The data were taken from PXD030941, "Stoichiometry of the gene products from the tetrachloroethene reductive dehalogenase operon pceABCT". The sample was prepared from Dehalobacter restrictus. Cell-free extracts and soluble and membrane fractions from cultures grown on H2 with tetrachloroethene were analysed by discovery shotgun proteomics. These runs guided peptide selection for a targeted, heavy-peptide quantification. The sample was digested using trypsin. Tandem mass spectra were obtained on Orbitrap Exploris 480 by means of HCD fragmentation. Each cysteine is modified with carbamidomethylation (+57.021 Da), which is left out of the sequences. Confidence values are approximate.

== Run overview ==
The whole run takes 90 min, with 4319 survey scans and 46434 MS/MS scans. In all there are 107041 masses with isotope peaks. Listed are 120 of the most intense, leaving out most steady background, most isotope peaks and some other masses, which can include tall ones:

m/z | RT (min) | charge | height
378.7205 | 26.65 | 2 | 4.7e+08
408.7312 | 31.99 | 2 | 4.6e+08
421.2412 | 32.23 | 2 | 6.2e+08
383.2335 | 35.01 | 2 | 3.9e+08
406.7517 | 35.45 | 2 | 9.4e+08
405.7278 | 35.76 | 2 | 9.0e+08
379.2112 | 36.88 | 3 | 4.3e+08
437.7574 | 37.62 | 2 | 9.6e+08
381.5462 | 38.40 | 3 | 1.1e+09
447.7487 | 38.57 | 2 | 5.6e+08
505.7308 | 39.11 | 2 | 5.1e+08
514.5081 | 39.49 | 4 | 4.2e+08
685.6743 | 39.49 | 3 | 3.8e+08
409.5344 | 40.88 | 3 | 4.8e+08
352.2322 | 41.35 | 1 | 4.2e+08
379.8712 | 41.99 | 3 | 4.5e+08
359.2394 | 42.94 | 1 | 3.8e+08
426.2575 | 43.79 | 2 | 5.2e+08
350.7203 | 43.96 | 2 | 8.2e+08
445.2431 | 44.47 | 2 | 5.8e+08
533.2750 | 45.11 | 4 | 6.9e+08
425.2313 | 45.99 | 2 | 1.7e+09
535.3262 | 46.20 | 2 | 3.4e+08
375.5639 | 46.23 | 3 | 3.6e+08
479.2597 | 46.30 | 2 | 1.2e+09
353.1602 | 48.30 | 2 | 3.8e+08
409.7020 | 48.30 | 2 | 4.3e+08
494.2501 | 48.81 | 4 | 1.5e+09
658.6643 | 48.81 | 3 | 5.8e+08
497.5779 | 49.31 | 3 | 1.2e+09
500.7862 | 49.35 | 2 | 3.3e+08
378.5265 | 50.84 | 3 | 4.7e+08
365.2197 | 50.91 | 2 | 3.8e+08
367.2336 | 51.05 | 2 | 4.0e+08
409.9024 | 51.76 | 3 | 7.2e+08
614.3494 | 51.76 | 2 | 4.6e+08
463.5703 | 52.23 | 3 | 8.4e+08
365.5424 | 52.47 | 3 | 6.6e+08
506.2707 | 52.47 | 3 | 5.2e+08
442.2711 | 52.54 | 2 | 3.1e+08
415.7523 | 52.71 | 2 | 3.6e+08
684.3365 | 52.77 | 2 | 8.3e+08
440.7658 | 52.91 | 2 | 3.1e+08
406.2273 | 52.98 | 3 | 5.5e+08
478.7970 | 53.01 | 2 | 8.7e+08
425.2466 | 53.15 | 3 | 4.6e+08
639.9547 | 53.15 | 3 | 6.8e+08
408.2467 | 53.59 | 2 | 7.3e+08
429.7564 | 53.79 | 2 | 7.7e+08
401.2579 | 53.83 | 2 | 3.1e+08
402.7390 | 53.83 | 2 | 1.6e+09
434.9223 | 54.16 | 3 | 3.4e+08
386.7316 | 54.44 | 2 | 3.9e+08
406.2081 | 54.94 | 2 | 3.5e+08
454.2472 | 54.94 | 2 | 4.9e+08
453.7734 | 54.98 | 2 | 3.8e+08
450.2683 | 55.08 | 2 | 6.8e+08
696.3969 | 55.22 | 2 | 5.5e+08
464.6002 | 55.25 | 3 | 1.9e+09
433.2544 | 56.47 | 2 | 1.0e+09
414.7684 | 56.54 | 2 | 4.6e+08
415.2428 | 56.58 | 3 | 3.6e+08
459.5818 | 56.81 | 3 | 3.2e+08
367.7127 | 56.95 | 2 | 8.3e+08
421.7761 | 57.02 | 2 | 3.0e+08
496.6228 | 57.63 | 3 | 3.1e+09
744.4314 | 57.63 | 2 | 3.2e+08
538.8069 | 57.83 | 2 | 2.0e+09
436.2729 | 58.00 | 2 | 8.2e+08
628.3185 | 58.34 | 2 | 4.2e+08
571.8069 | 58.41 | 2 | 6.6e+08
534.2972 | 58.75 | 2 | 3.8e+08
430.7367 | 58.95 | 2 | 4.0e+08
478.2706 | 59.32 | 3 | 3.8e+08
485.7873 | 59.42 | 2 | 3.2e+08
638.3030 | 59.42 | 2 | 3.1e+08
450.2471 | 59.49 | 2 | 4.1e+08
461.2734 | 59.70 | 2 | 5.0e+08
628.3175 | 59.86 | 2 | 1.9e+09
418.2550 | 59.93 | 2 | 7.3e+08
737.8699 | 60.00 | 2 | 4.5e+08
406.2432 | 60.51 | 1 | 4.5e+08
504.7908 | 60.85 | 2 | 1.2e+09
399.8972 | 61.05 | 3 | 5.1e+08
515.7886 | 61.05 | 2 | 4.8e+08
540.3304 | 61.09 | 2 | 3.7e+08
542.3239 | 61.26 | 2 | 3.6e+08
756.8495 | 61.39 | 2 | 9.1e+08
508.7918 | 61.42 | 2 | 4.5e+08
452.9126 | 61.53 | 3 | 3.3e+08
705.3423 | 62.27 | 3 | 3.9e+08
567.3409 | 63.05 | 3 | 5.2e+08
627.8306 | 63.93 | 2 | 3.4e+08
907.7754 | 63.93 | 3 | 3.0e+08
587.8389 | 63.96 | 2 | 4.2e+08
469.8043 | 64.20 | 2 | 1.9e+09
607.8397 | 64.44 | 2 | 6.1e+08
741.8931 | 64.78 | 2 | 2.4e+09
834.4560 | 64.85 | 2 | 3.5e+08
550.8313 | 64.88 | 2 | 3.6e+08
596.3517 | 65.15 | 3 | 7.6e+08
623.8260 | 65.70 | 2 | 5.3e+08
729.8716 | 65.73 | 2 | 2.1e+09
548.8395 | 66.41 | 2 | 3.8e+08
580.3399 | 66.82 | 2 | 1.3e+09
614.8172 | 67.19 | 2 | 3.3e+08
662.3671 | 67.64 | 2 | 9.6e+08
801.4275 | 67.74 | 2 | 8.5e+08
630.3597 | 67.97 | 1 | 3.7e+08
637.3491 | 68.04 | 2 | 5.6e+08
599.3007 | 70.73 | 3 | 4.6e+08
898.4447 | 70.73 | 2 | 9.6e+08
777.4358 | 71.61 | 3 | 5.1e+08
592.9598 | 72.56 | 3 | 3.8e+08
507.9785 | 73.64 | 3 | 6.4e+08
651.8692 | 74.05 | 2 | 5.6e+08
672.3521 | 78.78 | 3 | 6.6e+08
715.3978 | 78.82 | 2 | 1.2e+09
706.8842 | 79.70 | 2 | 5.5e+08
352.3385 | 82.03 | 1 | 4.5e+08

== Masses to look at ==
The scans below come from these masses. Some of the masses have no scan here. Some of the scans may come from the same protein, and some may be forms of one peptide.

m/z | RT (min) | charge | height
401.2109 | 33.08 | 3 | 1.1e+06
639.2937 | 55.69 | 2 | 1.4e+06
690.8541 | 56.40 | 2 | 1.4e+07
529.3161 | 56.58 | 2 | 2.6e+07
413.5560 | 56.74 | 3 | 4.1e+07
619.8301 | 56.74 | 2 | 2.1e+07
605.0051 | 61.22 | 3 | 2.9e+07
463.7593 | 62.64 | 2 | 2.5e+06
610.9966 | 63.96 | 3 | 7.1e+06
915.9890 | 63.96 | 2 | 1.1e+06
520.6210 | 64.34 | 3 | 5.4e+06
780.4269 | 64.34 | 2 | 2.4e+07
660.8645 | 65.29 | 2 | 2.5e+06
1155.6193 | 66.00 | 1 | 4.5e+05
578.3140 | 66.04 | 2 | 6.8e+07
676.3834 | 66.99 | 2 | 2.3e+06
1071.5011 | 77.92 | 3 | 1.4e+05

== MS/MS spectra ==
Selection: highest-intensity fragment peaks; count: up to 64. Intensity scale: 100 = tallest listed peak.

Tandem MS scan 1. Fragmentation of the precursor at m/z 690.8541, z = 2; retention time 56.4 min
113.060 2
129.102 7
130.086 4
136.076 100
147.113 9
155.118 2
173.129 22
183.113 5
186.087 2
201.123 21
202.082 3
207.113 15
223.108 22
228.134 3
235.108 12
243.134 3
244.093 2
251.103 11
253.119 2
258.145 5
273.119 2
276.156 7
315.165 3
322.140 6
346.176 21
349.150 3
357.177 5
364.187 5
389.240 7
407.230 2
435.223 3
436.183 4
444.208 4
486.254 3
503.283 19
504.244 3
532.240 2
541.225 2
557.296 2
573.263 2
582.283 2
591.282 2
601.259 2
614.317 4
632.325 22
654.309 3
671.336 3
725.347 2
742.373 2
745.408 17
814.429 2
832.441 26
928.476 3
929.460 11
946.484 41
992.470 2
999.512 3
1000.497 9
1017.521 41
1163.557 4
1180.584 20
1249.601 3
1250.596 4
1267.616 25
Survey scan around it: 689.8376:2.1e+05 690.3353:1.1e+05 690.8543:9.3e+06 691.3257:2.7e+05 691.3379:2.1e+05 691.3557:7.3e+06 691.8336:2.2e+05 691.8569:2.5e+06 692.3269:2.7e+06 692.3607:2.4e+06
Best candidate: ISYANSLENLEK
Match probability: 0.99
Alternatives: none
Protein: Aminotransferase (GQ588_08620, A0A857DH78)
Identified fragments: y(1) (147.113) | y(2) (276.156) | y(3) (389.240) | y(4) (503.283) | y(5) (632.325) | y(6) (745.408) | y(7) (832.441) | y(8) (946.484) | y(9) (1017.521) | y(10) (1180.584) | y(11) (1267.616) | b(2) (201.123) | b(3) (364.187) | b(4) (435.223) | b(9) (992.470) | y(1)-H2O (129.102) | y(1)-NH3 (130.086) | y(2)-H2O (258.145) | y(4)-NH3 (486.254) | y(5)-H2O (614.317) | y(7)-H2O (814.429) | y(8)-H2O (928.476) | y(8)-NH3 (929.460) | y(9)-H2O (999.512) | y(9)-NH3 (1000.497) | y(10)-NH3 (1163.557) | y(10)-NH3²⁺ (582.283) | y(11)-H2O (1249.601) | y(11)-NH3 (1250.596) | b(2)-H2O (183.113) | b(3)-H2O (346.176) | b(5)-NH3 (532.240) | a(2) (173.129) | a(4) (407.230) | internal-AN (186.087) | internal-NS (202.082) | internal-YA-CO (207.113) | internal-SY-CO (223.108) | internal-NL (228.134) | internal-YA (235.108) | internal-LE (243.134) | internal-EN (244.093) | internal-SY (251.103) | internal-ANS (273.119) | internal-NSL (315.165) | internal-SYA (322.140) | internal-YAN (349.150) | internal-LEN (357.177) | internal-SYAN (436.183) | internal-NSLE (444.208) | imm. Y (136.076)

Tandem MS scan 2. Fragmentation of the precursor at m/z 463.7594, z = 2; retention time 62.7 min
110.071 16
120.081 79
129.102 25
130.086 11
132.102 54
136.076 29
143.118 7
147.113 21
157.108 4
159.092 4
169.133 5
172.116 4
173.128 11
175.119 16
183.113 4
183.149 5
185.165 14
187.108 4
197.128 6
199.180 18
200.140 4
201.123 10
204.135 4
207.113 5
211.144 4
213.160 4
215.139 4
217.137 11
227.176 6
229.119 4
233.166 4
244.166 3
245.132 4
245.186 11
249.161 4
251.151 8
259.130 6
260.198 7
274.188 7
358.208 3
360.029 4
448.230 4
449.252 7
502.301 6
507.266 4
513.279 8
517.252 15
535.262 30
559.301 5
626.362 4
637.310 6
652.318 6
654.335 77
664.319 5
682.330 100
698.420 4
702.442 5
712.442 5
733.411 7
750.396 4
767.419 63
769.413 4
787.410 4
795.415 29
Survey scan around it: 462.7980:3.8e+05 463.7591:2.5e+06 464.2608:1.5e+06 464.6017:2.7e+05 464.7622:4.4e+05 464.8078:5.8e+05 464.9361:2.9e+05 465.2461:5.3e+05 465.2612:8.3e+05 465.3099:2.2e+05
Best candidate: RQYSFLI
Match probability: 0.95
Alternatives: none
Protein: Type II toxin-antitoxin system RelE/ParE family toxin (GQ588_12395, A0A857DKY0)
Identified fragments: y(1) (132.102) | y(2) (245.186) | b(3) (448.230) | b(4) (535.262) | b(5) (682.330) | b(6) (795.415) | y(2)-H2O (227.176) | b(4)-H2O (517.252) | b(4)-H2O²⁺ (259.130) | b(5)-H2O (664.319) | a(4) (507.266) | a(5) (654.335) | a(6) (767.419) | imm. F (120.081) | imm. Y (136.076)

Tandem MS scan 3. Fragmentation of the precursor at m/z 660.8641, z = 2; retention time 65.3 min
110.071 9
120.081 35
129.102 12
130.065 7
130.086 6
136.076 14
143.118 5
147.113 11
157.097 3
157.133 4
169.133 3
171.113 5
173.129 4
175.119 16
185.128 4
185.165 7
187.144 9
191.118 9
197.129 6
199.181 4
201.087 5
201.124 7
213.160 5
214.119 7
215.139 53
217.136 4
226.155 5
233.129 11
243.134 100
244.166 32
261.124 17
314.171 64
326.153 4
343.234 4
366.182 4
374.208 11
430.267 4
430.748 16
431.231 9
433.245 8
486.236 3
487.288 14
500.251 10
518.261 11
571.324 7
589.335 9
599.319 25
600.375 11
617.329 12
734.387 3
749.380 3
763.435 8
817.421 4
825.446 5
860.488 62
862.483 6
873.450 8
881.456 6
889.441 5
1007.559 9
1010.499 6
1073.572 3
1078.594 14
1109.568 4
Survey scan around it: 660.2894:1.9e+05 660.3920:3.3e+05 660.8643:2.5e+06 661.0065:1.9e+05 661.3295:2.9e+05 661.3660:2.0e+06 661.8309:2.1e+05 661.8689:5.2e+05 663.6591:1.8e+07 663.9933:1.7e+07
Best candidate: LEAFPYIGSVPK
Match probability: 0.99
Alternatives: none
Protein: Type II toxin-antitoxin system RelE/ParE family toxin (GQ588_12395, A0A857DKY0)
Identified fragments: y(1) (147.113) | y(2) (244.166) | y(3) (343.234) | y(4) (430.267) | y(5) (487.288) | y(6) (600.375) | y(7) (763.435) | y(8) (860.488) | y(8)²⁺ (430.748) | y(9) (1007.559) | y(10) (1078.594) | b(2) (243.134) | b(3) (314.171) | y(1)-H2O (129.102) | y(1)-NH3 (130.086) | y(2)-H2O (226.155) | b(8)-H2O (873.450) | a(2) (215.139) | internal-IG-CO (143.118) | internal-VP-CO (169.133) | internal-IG (171.113) | internal-VP (197.129) | internal-EA (201.087) | internal-PY-CO (233.129) | internal-PY (261.124) | internal-PYI (374.208) | internal-PYIG (431.231) | internal-PYIGS (518.261) | internal-PYIGSV (617.329) | imm. F (120.081) | imm. Y (136.076)

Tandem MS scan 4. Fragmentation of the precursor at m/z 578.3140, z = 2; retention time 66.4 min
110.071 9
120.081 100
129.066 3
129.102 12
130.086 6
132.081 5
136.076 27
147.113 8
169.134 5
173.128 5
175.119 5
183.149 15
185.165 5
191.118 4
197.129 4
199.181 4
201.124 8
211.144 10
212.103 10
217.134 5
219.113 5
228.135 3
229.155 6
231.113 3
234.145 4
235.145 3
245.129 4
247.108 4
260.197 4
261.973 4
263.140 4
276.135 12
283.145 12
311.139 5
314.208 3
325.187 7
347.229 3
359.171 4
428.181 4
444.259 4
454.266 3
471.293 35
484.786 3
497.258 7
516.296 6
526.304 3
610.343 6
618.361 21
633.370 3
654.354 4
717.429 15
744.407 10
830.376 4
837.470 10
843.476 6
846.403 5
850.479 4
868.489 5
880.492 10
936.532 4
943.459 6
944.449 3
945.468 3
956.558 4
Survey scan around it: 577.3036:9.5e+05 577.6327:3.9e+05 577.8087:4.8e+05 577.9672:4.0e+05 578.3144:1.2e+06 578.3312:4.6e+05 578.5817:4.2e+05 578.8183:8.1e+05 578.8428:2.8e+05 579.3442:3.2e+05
Best candidate: GAFYVFPNIK
Match probability: 0.99
Alternatives: none
Protein: Aminotransferase (GQ588_08620, A0A857DH78)
Identified fragments: y(1) (147.113) | y(2) (260.197) | y(4) (471.293) | y(5) (618.361) | y(6) (717.429) | y(7) (880.492) | b(2) (129.066) | b(3) (276.135) | y(1)-H2O (129.102) | y(1)-NH3 (130.086) | y(4)-NH3 (454.266) | internal-AF-CO (191.118) | internal-PN (212.103) | internal-FP-CO (217.134) | internal-AF (219.113) | internal-NI (228.135) | internal-YV-CO (235.145) | internal-FP (245.129) | internal-YV (263.140) | internal-FY-CO (283.145) | internal-FY (311.139) | internal-PNI (325.187) | internal-FPN (359.171) | imm. F (120.081) | imm. Y (136.076)

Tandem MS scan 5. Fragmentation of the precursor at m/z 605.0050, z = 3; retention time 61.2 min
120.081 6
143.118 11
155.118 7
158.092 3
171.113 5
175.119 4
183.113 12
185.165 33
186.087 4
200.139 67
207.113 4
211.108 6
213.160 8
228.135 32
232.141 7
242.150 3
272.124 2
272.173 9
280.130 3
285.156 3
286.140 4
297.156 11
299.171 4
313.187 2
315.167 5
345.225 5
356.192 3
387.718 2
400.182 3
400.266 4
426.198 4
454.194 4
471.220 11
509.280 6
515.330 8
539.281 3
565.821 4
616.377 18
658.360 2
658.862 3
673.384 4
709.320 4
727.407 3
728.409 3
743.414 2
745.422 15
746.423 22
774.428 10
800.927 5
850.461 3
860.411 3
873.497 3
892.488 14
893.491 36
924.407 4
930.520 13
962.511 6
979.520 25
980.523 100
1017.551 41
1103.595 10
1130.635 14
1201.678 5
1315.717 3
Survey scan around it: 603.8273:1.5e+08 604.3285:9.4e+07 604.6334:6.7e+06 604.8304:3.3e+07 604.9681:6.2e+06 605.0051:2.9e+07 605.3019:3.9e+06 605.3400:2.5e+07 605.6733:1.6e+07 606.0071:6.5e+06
Best candidate: IVDGLNAISGVTCLKPR
Match probability: 0.99
Alternatives: none
Protein: Aminotransferase (GQ588_08620, A0A857DH78)
Identified fragments: y(1) (175.119) | y(2) (272.173) | y(3) (400.266) | y(5) (673.384) | y(6) (774.428) | y(6)²⁺ (387.718) | y(7) (873.497) | y(8) (930.520) | y(9) (1017.551) | y(9)²⁺ (509.280) | y(10) (1130.635) | y(10)²⁺ (565.821) | y(11) (1201.678) | y(12) (1315.717) | y(12)²⁺ (658.360) | y(14)²⁺ (743.414) | y(15)²⁺ (800.927) | y(16)²⁺ (850.461) | b(2) (213.160) | y(1)-NH3 (158.092) | a(2) (185.165) | internal-VDG (272.124) | internal-GLN (285.156) | internal-DGL (286.140) | internal-LNA (299.171) | internal-GLNA (356.192) | internal-DGLN (400.182) | y(12)²⁺ iso1 (658.862)
Likely interfering peptide: NLSFETGIIGR [z=2] - b(2) (228.135) | y(2) (232.141) | b(3) (315.167) | y(3) (345.225) | y(5) (515.330) | y(6) (616.377) | y(7) (745.422) | y(8) (892.488) | y(9) (979.520)

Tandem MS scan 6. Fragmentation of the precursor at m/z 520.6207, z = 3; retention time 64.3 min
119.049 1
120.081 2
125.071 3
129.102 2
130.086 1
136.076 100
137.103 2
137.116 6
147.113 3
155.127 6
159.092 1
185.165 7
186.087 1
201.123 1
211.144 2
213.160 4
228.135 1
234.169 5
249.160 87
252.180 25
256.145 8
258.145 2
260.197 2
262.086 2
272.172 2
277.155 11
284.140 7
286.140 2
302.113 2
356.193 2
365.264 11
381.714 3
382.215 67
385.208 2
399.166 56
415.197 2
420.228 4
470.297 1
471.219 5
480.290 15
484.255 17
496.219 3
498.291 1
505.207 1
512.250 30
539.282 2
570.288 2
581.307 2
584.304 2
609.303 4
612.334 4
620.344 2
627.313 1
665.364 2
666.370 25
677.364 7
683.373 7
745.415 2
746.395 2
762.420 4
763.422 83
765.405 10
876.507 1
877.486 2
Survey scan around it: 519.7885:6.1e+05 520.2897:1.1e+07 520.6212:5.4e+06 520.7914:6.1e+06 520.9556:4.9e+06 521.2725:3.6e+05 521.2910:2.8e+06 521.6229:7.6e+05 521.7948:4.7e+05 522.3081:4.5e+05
Against scan 5, the neutral mass is about 253.15 Da lighter. Recurring here: that scan's b(2). Shifted by that mass: that scan's y(3) to 147.113 (y(1) here), y(5) to 420.228 (y(3) here), y(7) to 620.344 (y(5) here), y(8) to 677.364 (y(6) here), y(10) to 877.486 (y(8) here).
Best candidate: IVDGLNAISGVTCLK
Match probability: 0.90
Alternatives: none
Protein: Aminotransferase (GQ588_08620, A0A857DH78)
Identified fragments: y(1) (147.113) | y(2) (260.197) | y(3) (420.228) | y(5) (620.344) | y(6) (677.364) | y(8) (877.486) | b(2) (213.160) | b(4) (385.208) | b(5) (498.291) | b(6) (612.334) | b(7) (683.373) | y(1)-H2O (129.102) | y(1)-NH3 (130.086) | b(7)-H2O (665.364) | a(2) (185.165) | a(5) (470.297)

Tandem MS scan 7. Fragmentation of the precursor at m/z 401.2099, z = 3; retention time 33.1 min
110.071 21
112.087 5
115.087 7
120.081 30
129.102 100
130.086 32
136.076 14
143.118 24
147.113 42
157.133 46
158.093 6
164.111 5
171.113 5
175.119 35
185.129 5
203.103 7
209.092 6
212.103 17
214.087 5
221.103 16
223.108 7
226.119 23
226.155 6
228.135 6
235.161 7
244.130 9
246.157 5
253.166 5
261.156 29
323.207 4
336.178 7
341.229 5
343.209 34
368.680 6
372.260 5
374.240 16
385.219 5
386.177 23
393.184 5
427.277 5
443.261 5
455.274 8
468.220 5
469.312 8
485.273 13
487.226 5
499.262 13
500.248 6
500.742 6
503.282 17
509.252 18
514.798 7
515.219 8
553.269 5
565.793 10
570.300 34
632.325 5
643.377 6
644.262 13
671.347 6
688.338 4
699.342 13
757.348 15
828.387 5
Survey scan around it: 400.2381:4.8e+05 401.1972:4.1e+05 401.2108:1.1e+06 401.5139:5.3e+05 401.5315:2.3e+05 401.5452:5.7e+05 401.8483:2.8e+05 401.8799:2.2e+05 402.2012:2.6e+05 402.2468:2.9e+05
Best candidate: unknown

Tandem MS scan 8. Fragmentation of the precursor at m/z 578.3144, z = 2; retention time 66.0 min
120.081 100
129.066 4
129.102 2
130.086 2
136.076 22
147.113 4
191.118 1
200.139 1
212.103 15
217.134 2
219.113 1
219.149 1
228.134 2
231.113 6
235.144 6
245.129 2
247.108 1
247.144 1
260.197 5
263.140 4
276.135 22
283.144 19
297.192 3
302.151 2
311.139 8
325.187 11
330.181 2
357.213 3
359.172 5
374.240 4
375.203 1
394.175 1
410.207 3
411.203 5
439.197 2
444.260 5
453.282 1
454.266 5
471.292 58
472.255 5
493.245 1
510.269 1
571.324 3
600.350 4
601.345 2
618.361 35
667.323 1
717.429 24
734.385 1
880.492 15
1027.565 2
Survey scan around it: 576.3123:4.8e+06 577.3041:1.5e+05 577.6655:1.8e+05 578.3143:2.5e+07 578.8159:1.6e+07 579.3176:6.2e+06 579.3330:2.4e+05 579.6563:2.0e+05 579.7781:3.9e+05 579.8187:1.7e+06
Same precursor as scan 4 and at about the same time. The peaks in common include scan 4's b(2), b(3), y(1), y(2), y(4), y(5), y(6) and y(7).
Best candidate: GAFYVFPNIK
Match probability: 0.99
Alternatives: none
Protein: Aminotransferase (GQ588_08620, A0A857DH78)
Identified fragments: y(1) (147.113) | y(2) (260.197) | y(3) (374.240) | y(4) (471.292) | y(5) (618.361) | y(6) (717.429) | y(7) (880.492) | y(8) (1027.565) | b(2) (129.066) | b(3) (276.135) | b(4) (439.197) | y(1)-H2O (129.102) | y(1)-NH3 (130.086) | y(3)-NH3 (357.213) | y(4)-H2O (453.282) | y(4)-NH3 (454.266) | b(6)-H2O (667.323) | a(4) (411.203) | internal-AF-CO (191.118) | internal-NI-CO (200.139) | internal-PN (212.103) | internal-FP-CO (217.134) | internal-AF (219.113) | internal-VF-CO (219.149) | internal-NI (228.134) | internal-YV-CO (235.144) | internal-FP (245.129) | internal-VF (247.144) | internal-YV (263.140) | internal-FY-CO (283.144) | internal-FY (311.139) | internal-PNI (325.187) | internal-FPN (359.172) | internal-FYV (410.207) | internal-FPNI (472.255) | imm. F (120.081) | imm. Y (136.076)

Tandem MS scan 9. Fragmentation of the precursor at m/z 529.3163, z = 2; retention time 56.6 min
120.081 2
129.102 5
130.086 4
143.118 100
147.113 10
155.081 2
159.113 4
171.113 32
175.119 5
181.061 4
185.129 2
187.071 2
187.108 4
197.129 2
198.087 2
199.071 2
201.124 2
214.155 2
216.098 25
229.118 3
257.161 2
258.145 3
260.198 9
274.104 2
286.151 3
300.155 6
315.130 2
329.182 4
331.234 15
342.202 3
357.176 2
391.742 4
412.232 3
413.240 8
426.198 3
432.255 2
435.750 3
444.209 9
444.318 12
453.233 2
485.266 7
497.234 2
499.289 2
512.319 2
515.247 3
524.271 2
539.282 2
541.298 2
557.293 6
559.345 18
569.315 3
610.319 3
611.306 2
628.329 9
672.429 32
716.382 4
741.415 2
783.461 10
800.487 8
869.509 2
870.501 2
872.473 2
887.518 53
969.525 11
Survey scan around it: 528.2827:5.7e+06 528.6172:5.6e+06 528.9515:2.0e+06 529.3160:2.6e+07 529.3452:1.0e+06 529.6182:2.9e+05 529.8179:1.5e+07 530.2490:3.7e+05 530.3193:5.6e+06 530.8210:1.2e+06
Best candidate: AVSQIDIALK
Match probability: 0.99
Alternatives: none
Protein: Aminotransferase (GQ588_08620, A0A857DH78)
Identified fragments: y(1) (147.113) | y(2) (260.198) | y(3) (331.234) | y(4) (444.318) | y(5) (559.345) | y(6) (672.429) | y(7) (800.487) | y(8) (887.518) | b(2) (171.113) | b(3) (258.145) | b(5) (499.289) | y(1)-H2O (129.102) | y(1)-NH3 (130.086) | y(7)-NH3 (783.461) | y(7)-H2O²⁺ (391.742) | y(8)-H2O (869.509) | y(8)-NH3²⁺ (435.750) | a(2) (143.118) | internal-IA (185.129) | internal-SQ-H2O (198.087) | internal-ID-CO (201.124) | internal-SQ (216.098) | internal-ID (229.118) | internal-DIA (300.155) | internal-SQI (329.182) | internal-IDI (342.202) | internal-QID (357.176) | internal-IDIA (413.240) | internal-SQID (444.209)
Likely interfering peptide: VSGEQLPGVFHVSAR [z=3] - y(1) (175.119) | b(2) (187.108) | y(4) (432.255) | y(5) (569.315) | y(6) (716.382) | y(8) (872.473) | y(9) (969.525)

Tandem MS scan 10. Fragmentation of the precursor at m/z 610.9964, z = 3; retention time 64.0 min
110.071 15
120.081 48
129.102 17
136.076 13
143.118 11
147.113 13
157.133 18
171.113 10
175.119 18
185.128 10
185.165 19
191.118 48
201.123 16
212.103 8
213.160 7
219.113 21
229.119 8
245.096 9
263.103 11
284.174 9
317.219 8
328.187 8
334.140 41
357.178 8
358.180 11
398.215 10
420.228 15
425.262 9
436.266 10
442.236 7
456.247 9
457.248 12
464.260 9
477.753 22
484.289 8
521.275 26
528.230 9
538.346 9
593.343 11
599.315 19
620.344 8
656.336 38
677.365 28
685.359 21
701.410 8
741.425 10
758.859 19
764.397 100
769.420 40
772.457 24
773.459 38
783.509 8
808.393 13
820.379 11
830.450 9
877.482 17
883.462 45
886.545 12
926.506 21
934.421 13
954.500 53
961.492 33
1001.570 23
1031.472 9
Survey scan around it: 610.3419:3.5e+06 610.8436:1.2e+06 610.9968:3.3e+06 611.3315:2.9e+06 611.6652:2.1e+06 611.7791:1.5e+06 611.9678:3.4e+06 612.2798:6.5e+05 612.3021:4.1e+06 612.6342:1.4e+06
Relative to scan 6, the neutral mass is about 271.13 Da heavier. Shared peaks include scan 6's y(1), y(3), y(5), y(6) and y(8). Moved by the same mass: scan 6's b(2) to 484.289 (b(4) here), b(4) to 656.336 (b(6) here), b(5) to 769.420 (b(7) here), b(6) to 883.462 (b(8) here), b(7) to 954.500 (b(9) here).
Best candidate: DRIVDGLNAISGVTCLK
Match probability: 0.99
Alternatives: none
Protein: Aminotransferase (GQ588_08620, A0A857DH78)
Identified fragments: y(1) (147.113) | y(3) (420.228) | y(4) (521.275) | y(5) (620.344) | y(6) (677.365) | y(7) (764.397) | y(8) (877.482) | b(4) (484.289) | b(5) (599.315) | b(6) (656.336) | b(7) (769.420) | b(8) (883.462) | b(8)²⁺ (442.236) | b(9) (954.500) | b(9)²⁺ (477.753) | y(1)-H2O (129.102) | a(7) (741.425) | a(9) (926.506) | internal-IVD (328.187)

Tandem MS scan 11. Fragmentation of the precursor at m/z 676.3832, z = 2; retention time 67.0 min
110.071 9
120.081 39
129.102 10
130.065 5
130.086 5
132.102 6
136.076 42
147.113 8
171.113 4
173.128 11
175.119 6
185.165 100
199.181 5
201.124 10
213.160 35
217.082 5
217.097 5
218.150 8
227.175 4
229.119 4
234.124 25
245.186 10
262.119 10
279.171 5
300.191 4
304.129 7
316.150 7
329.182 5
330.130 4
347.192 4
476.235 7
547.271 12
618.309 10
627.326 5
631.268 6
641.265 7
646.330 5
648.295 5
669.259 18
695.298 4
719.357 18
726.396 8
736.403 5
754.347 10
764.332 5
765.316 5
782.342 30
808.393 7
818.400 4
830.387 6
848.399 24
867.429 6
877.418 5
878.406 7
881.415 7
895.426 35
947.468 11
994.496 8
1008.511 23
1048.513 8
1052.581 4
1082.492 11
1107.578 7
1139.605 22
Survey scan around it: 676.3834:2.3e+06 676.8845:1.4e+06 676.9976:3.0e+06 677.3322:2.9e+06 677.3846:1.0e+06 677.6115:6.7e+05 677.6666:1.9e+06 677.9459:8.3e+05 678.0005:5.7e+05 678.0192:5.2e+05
Best candidate: LVSGGTDNHLILI
Match probability: 0.70
Alternatives: LVSGGTDNHLLLL 0.30
Identified fragments for the first candidate: y(1) (132.102) | y(2) (245.186) | y(10) (1052.581) | y(11) (1139.605) | b(2) (213.160) | b(3) (300.191) | b(9) (881.415) | b(10) (994.496) | b(11) (1107.578) | y(2)-H2O (227.175) | a(2) (185.165) | imm. H (110.071)

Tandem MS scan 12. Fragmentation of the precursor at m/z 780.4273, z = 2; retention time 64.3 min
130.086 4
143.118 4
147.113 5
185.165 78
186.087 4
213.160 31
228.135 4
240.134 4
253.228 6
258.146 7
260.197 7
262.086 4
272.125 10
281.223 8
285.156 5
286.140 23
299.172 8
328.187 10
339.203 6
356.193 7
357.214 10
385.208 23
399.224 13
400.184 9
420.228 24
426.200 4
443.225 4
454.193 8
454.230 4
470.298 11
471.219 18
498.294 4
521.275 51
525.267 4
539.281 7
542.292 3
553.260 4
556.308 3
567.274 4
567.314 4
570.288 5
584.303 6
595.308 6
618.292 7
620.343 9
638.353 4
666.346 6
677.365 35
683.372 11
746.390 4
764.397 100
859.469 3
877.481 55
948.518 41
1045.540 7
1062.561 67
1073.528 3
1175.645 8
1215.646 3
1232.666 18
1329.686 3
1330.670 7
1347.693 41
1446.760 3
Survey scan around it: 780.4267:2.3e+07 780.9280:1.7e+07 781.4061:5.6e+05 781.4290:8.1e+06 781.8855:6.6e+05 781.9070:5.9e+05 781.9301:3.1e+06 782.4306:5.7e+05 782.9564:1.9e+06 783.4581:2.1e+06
Same neutral mass as scan 6, in a different charge state and at about the same time. The peaks in common include scan 6's b(5), b(7), y(1), y(2), y(3), y(5), y(6) and y(8).
Best candidate: IVDGLNAISGVTCLK
Match probability: 0.99
Alternatives: none
Protein: Aminotransferase (GQ588_08620, A0A857DH78)
Identified fragments: y(1) (147.113) | y(2) (260.197) | y(3) (420.228) | y(4) (521.275) | y(5) (620.343) | y(6) (677.365) | y(7) (764.397) | y(8) (877.481) | y(9) (948.518) | y(10) (1062.561) | y(11) (1175.645) | y(12) (1232.666) | y(13) (1347.693) | y(14) (1446.760) | b(2) (213.160) | b(3) (328.187) | b(4) (385.208) | b(5) (498.294) | b(7) (683.372) | y(1)-NH3 (130.086) | y(7)-H2O (746.390) | y(8)-H2O (859.469) | y(10)-NH3 (1045.540) | y(12)-NH3 (1215.646) | y(13)-H2O (1329.686) | y(13)-NH3 (1330.670) | b(6)-NH3 (595.308) | b(7)-NH3 (666.346) | a(2) (185.165) | a(4) (357.214) | a(5) (470.298) | internal-NA (186.087) | internal-LN (228.135) | internal-ISG-H2O (240.134) | internal-ISG (258.146) | internal-TC (262.086) | internal-VDG (272.125) | internal-GLN (285.156) | internal-DGL (286.140) | internal-LNA (299.172) | internal-GLNA (356.193) | internal-DGLN (400.184)

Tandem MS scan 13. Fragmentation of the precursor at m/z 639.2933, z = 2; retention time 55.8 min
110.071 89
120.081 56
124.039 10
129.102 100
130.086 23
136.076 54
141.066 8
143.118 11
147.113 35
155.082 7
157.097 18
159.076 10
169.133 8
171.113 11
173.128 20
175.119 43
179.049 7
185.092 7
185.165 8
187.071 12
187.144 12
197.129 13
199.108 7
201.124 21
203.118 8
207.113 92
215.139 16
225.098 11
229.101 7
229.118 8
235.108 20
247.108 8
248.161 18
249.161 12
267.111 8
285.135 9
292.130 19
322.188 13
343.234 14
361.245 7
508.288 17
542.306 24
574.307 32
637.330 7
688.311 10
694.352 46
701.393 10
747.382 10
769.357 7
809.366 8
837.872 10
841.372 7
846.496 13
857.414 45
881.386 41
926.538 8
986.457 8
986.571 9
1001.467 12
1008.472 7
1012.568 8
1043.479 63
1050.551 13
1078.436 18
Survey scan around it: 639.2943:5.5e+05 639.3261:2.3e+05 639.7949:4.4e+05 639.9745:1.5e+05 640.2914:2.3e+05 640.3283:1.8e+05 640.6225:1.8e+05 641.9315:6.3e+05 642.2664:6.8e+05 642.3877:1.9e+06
Best candidate: SFGEYGEGYLR
Match probability: 0.99
Alternatives: none
Protein: Aminotransferase (GQ588_08620, A0A857DH78)
Identified fragments: y(1) (175.119) | y(4) (508.288) | y(5) (637.330) | y(6) (694.352) | y(7) (857.414) | y(8) (986.457) | y(9) (1043.479) | b(2) (235.108) | b(3) (292.130) | a(2) (207.113) | imm. F (120.081) | imm. Y (136.076)

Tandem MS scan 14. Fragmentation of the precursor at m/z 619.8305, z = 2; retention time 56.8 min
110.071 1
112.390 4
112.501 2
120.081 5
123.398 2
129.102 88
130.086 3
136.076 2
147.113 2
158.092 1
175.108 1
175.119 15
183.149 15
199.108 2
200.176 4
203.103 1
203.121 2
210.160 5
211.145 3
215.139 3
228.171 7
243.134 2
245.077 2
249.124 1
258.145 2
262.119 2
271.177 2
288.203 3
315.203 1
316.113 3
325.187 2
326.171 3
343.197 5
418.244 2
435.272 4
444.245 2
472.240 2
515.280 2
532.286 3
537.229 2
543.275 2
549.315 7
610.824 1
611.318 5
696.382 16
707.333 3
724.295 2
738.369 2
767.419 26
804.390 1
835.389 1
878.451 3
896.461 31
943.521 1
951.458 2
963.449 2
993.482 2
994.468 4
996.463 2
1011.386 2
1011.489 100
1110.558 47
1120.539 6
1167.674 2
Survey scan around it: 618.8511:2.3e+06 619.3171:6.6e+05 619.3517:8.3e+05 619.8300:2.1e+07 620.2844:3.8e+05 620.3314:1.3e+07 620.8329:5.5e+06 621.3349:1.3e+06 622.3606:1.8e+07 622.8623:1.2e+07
Best candidate: KVDEAFNFIR
Match probability: 0.99
Alternatives: none
Protein: Small ribosomal subunit protein uS2 (rpsB, A0A857DI87)
Identified fragments: y(1) (175.119) | y(2) (288.203) | y(3) (435.272) | y(4) (549.315) | y(5) (696.382) | y(6) (767.419) | y(7) (896.461) | y(8) (1011.489) | y(9) (1110.558) | b(2) (228.171) | b(3) (343.197) | b(4) (472.240) | b(5) (543.275) | b(7) (804.390) | b(8) (951.458) | y(1)-NH3 (158.092) | y(2)-NH3 (271.177) | y(3)-NH3 (418.244) | y(4)-NH3 (532.286) | y(7)-H2O (878.451) | y(8)-H2O (993.482) | y(8)-NH3 (994.468) | b(2)-H2O (210.160) | b(2)-NH3 (211.145) | b(3)-H2O (325.187) | b(3)-NH3 (326.171) | a(2) (200.176) | a(3) (315.203) | a(4) (444.245) | a(5) (515.280) | p-H2O²⁺ (610.824) | p-NH3²⁺ (611.318) | internal-DE (245.077) | internal-FN (262.119) | internal-DEA (316.113) | imm. F (120.081)

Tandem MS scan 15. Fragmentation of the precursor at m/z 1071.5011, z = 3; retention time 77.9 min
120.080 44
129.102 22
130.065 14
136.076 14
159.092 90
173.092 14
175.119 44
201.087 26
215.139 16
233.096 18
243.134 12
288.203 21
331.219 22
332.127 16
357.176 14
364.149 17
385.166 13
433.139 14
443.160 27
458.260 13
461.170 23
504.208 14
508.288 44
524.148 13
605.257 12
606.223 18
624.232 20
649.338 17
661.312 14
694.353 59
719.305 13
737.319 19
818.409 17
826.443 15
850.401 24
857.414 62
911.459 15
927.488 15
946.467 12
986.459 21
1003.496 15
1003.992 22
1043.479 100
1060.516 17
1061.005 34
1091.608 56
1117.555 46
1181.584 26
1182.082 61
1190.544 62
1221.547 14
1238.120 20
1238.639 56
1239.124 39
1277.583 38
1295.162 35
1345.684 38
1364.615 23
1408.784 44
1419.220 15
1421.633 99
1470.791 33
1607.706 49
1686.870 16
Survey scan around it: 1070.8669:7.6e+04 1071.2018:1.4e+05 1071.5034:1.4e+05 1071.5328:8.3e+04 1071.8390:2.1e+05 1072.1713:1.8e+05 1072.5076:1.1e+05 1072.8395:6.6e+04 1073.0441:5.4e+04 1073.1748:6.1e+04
Relative to scan 13, this peptide measures about 1934.91 Da heavier. The peaks in common include scan 13's y(1), y(4), y(6), y(7), y(8) and y(9).
Best candidate: EMAEYLLNEAGVATLWGSSFGEYGEGYLR
Match probability: 0.99
Alternatives: none
Protein: Aminotransferase (GQ588_08620, A0A857DH78)
Identified fragments: y(1) (175.119) | y(2) (288.203) | y(4) (508.288) | y(6) (694.353) | y(7) (857.414) | y(8) (986.459) | y(9) (1043.479) | y(10) (1190.544) | y(11) (1277.583) | y(12) (1364.615) | y(13) (1421.633) | y(14) (1607.706) | y(20)²⁺ (1060.516) | b(3) (332.127) | b(4) (461.170) | b(5) (624.232) | b(6) (737.319) | b(7) (850.401) | b(11) (1221.547) | b(4)-H2O (443.160) | b(5)-H2O (606.223) | b(6)-H2O (719.305) | a(2) (233.096) | internal-AT (173.092) | internal-AE (201.087) | internal-TL (215.139) | internal-LNE (357.176) | internal-AEY (364.149) | imm. F (120.080) | imm. Y (136.076) | imm. W (159.092)

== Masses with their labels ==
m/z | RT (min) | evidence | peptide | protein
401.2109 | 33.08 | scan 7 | unlabelled | -
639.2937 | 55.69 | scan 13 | SFGEYGEGYLR | Aminotransferase (A0A857DH78)
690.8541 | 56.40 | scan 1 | ISYANSLENLEK | Aminotransferase (A0A857DH78)
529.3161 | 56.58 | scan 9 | AVSQIDIALK | Aminotransferase (A0A857DH78)
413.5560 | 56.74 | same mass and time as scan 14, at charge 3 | KVDEAFNFIR | rpsB
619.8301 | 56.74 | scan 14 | KVDEAFNFIR | rpsB
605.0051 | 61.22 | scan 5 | IVDGLNAISGVTCLKPR | Aminotransferase (A0A857DH78)
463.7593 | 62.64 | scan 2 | RQYSFLI | Type II toxin-antitoxin system RelE/ParE family toxin (A0A857DKY0)
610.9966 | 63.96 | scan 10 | DRIVDGLNAISGVTCLK | Aminotransferase (A0A857DH78)
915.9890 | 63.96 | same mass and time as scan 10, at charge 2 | DRIVDGLNAISGVTCLK | Aminotransferase (A0A857DH78)
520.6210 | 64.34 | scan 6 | IVDGLNAISGVTCLK | Aminotransferase (A0A857DH78)
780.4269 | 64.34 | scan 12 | IVDGLNAISGVTCLK | Aminotransferase (A0A857DH78)
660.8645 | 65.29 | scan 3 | LEAFPYIGSVPK | Type II toxin-antitoxin system RelE/ParE family toxin (A0A857DKY0)
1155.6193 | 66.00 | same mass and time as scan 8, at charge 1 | GAFYVFPNIK | Aminotransferase (A0A857DH78)
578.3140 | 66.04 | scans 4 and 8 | GAFYVFPNIK | Aminotransferase (A0A857DH78)
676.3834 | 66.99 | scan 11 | LVSGGTDNHLILI (I or L uncertain) | -
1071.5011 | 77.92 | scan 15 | EMAEYLLNEAGVATLWGSSFGEYGEGYLR | Aminotransferase (A0A857DH78)

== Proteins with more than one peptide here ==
- Scans 1, 4, 5, 6, 8, 9, 10, 12, 13 and 15: 8 peptides of Aminotransferase (GQ588_08620, A0A857DH78). These scans cover residues 301-329 and 337-387 of its 389 residues.
- Scans 2 and 3: 2 peptides of Type II toxin-antitoxin system RelE/ParE family toxin (GQ588_12395, A0A857DKY0). These scans cover residues 46-57 and 95-101 of its 101 residues.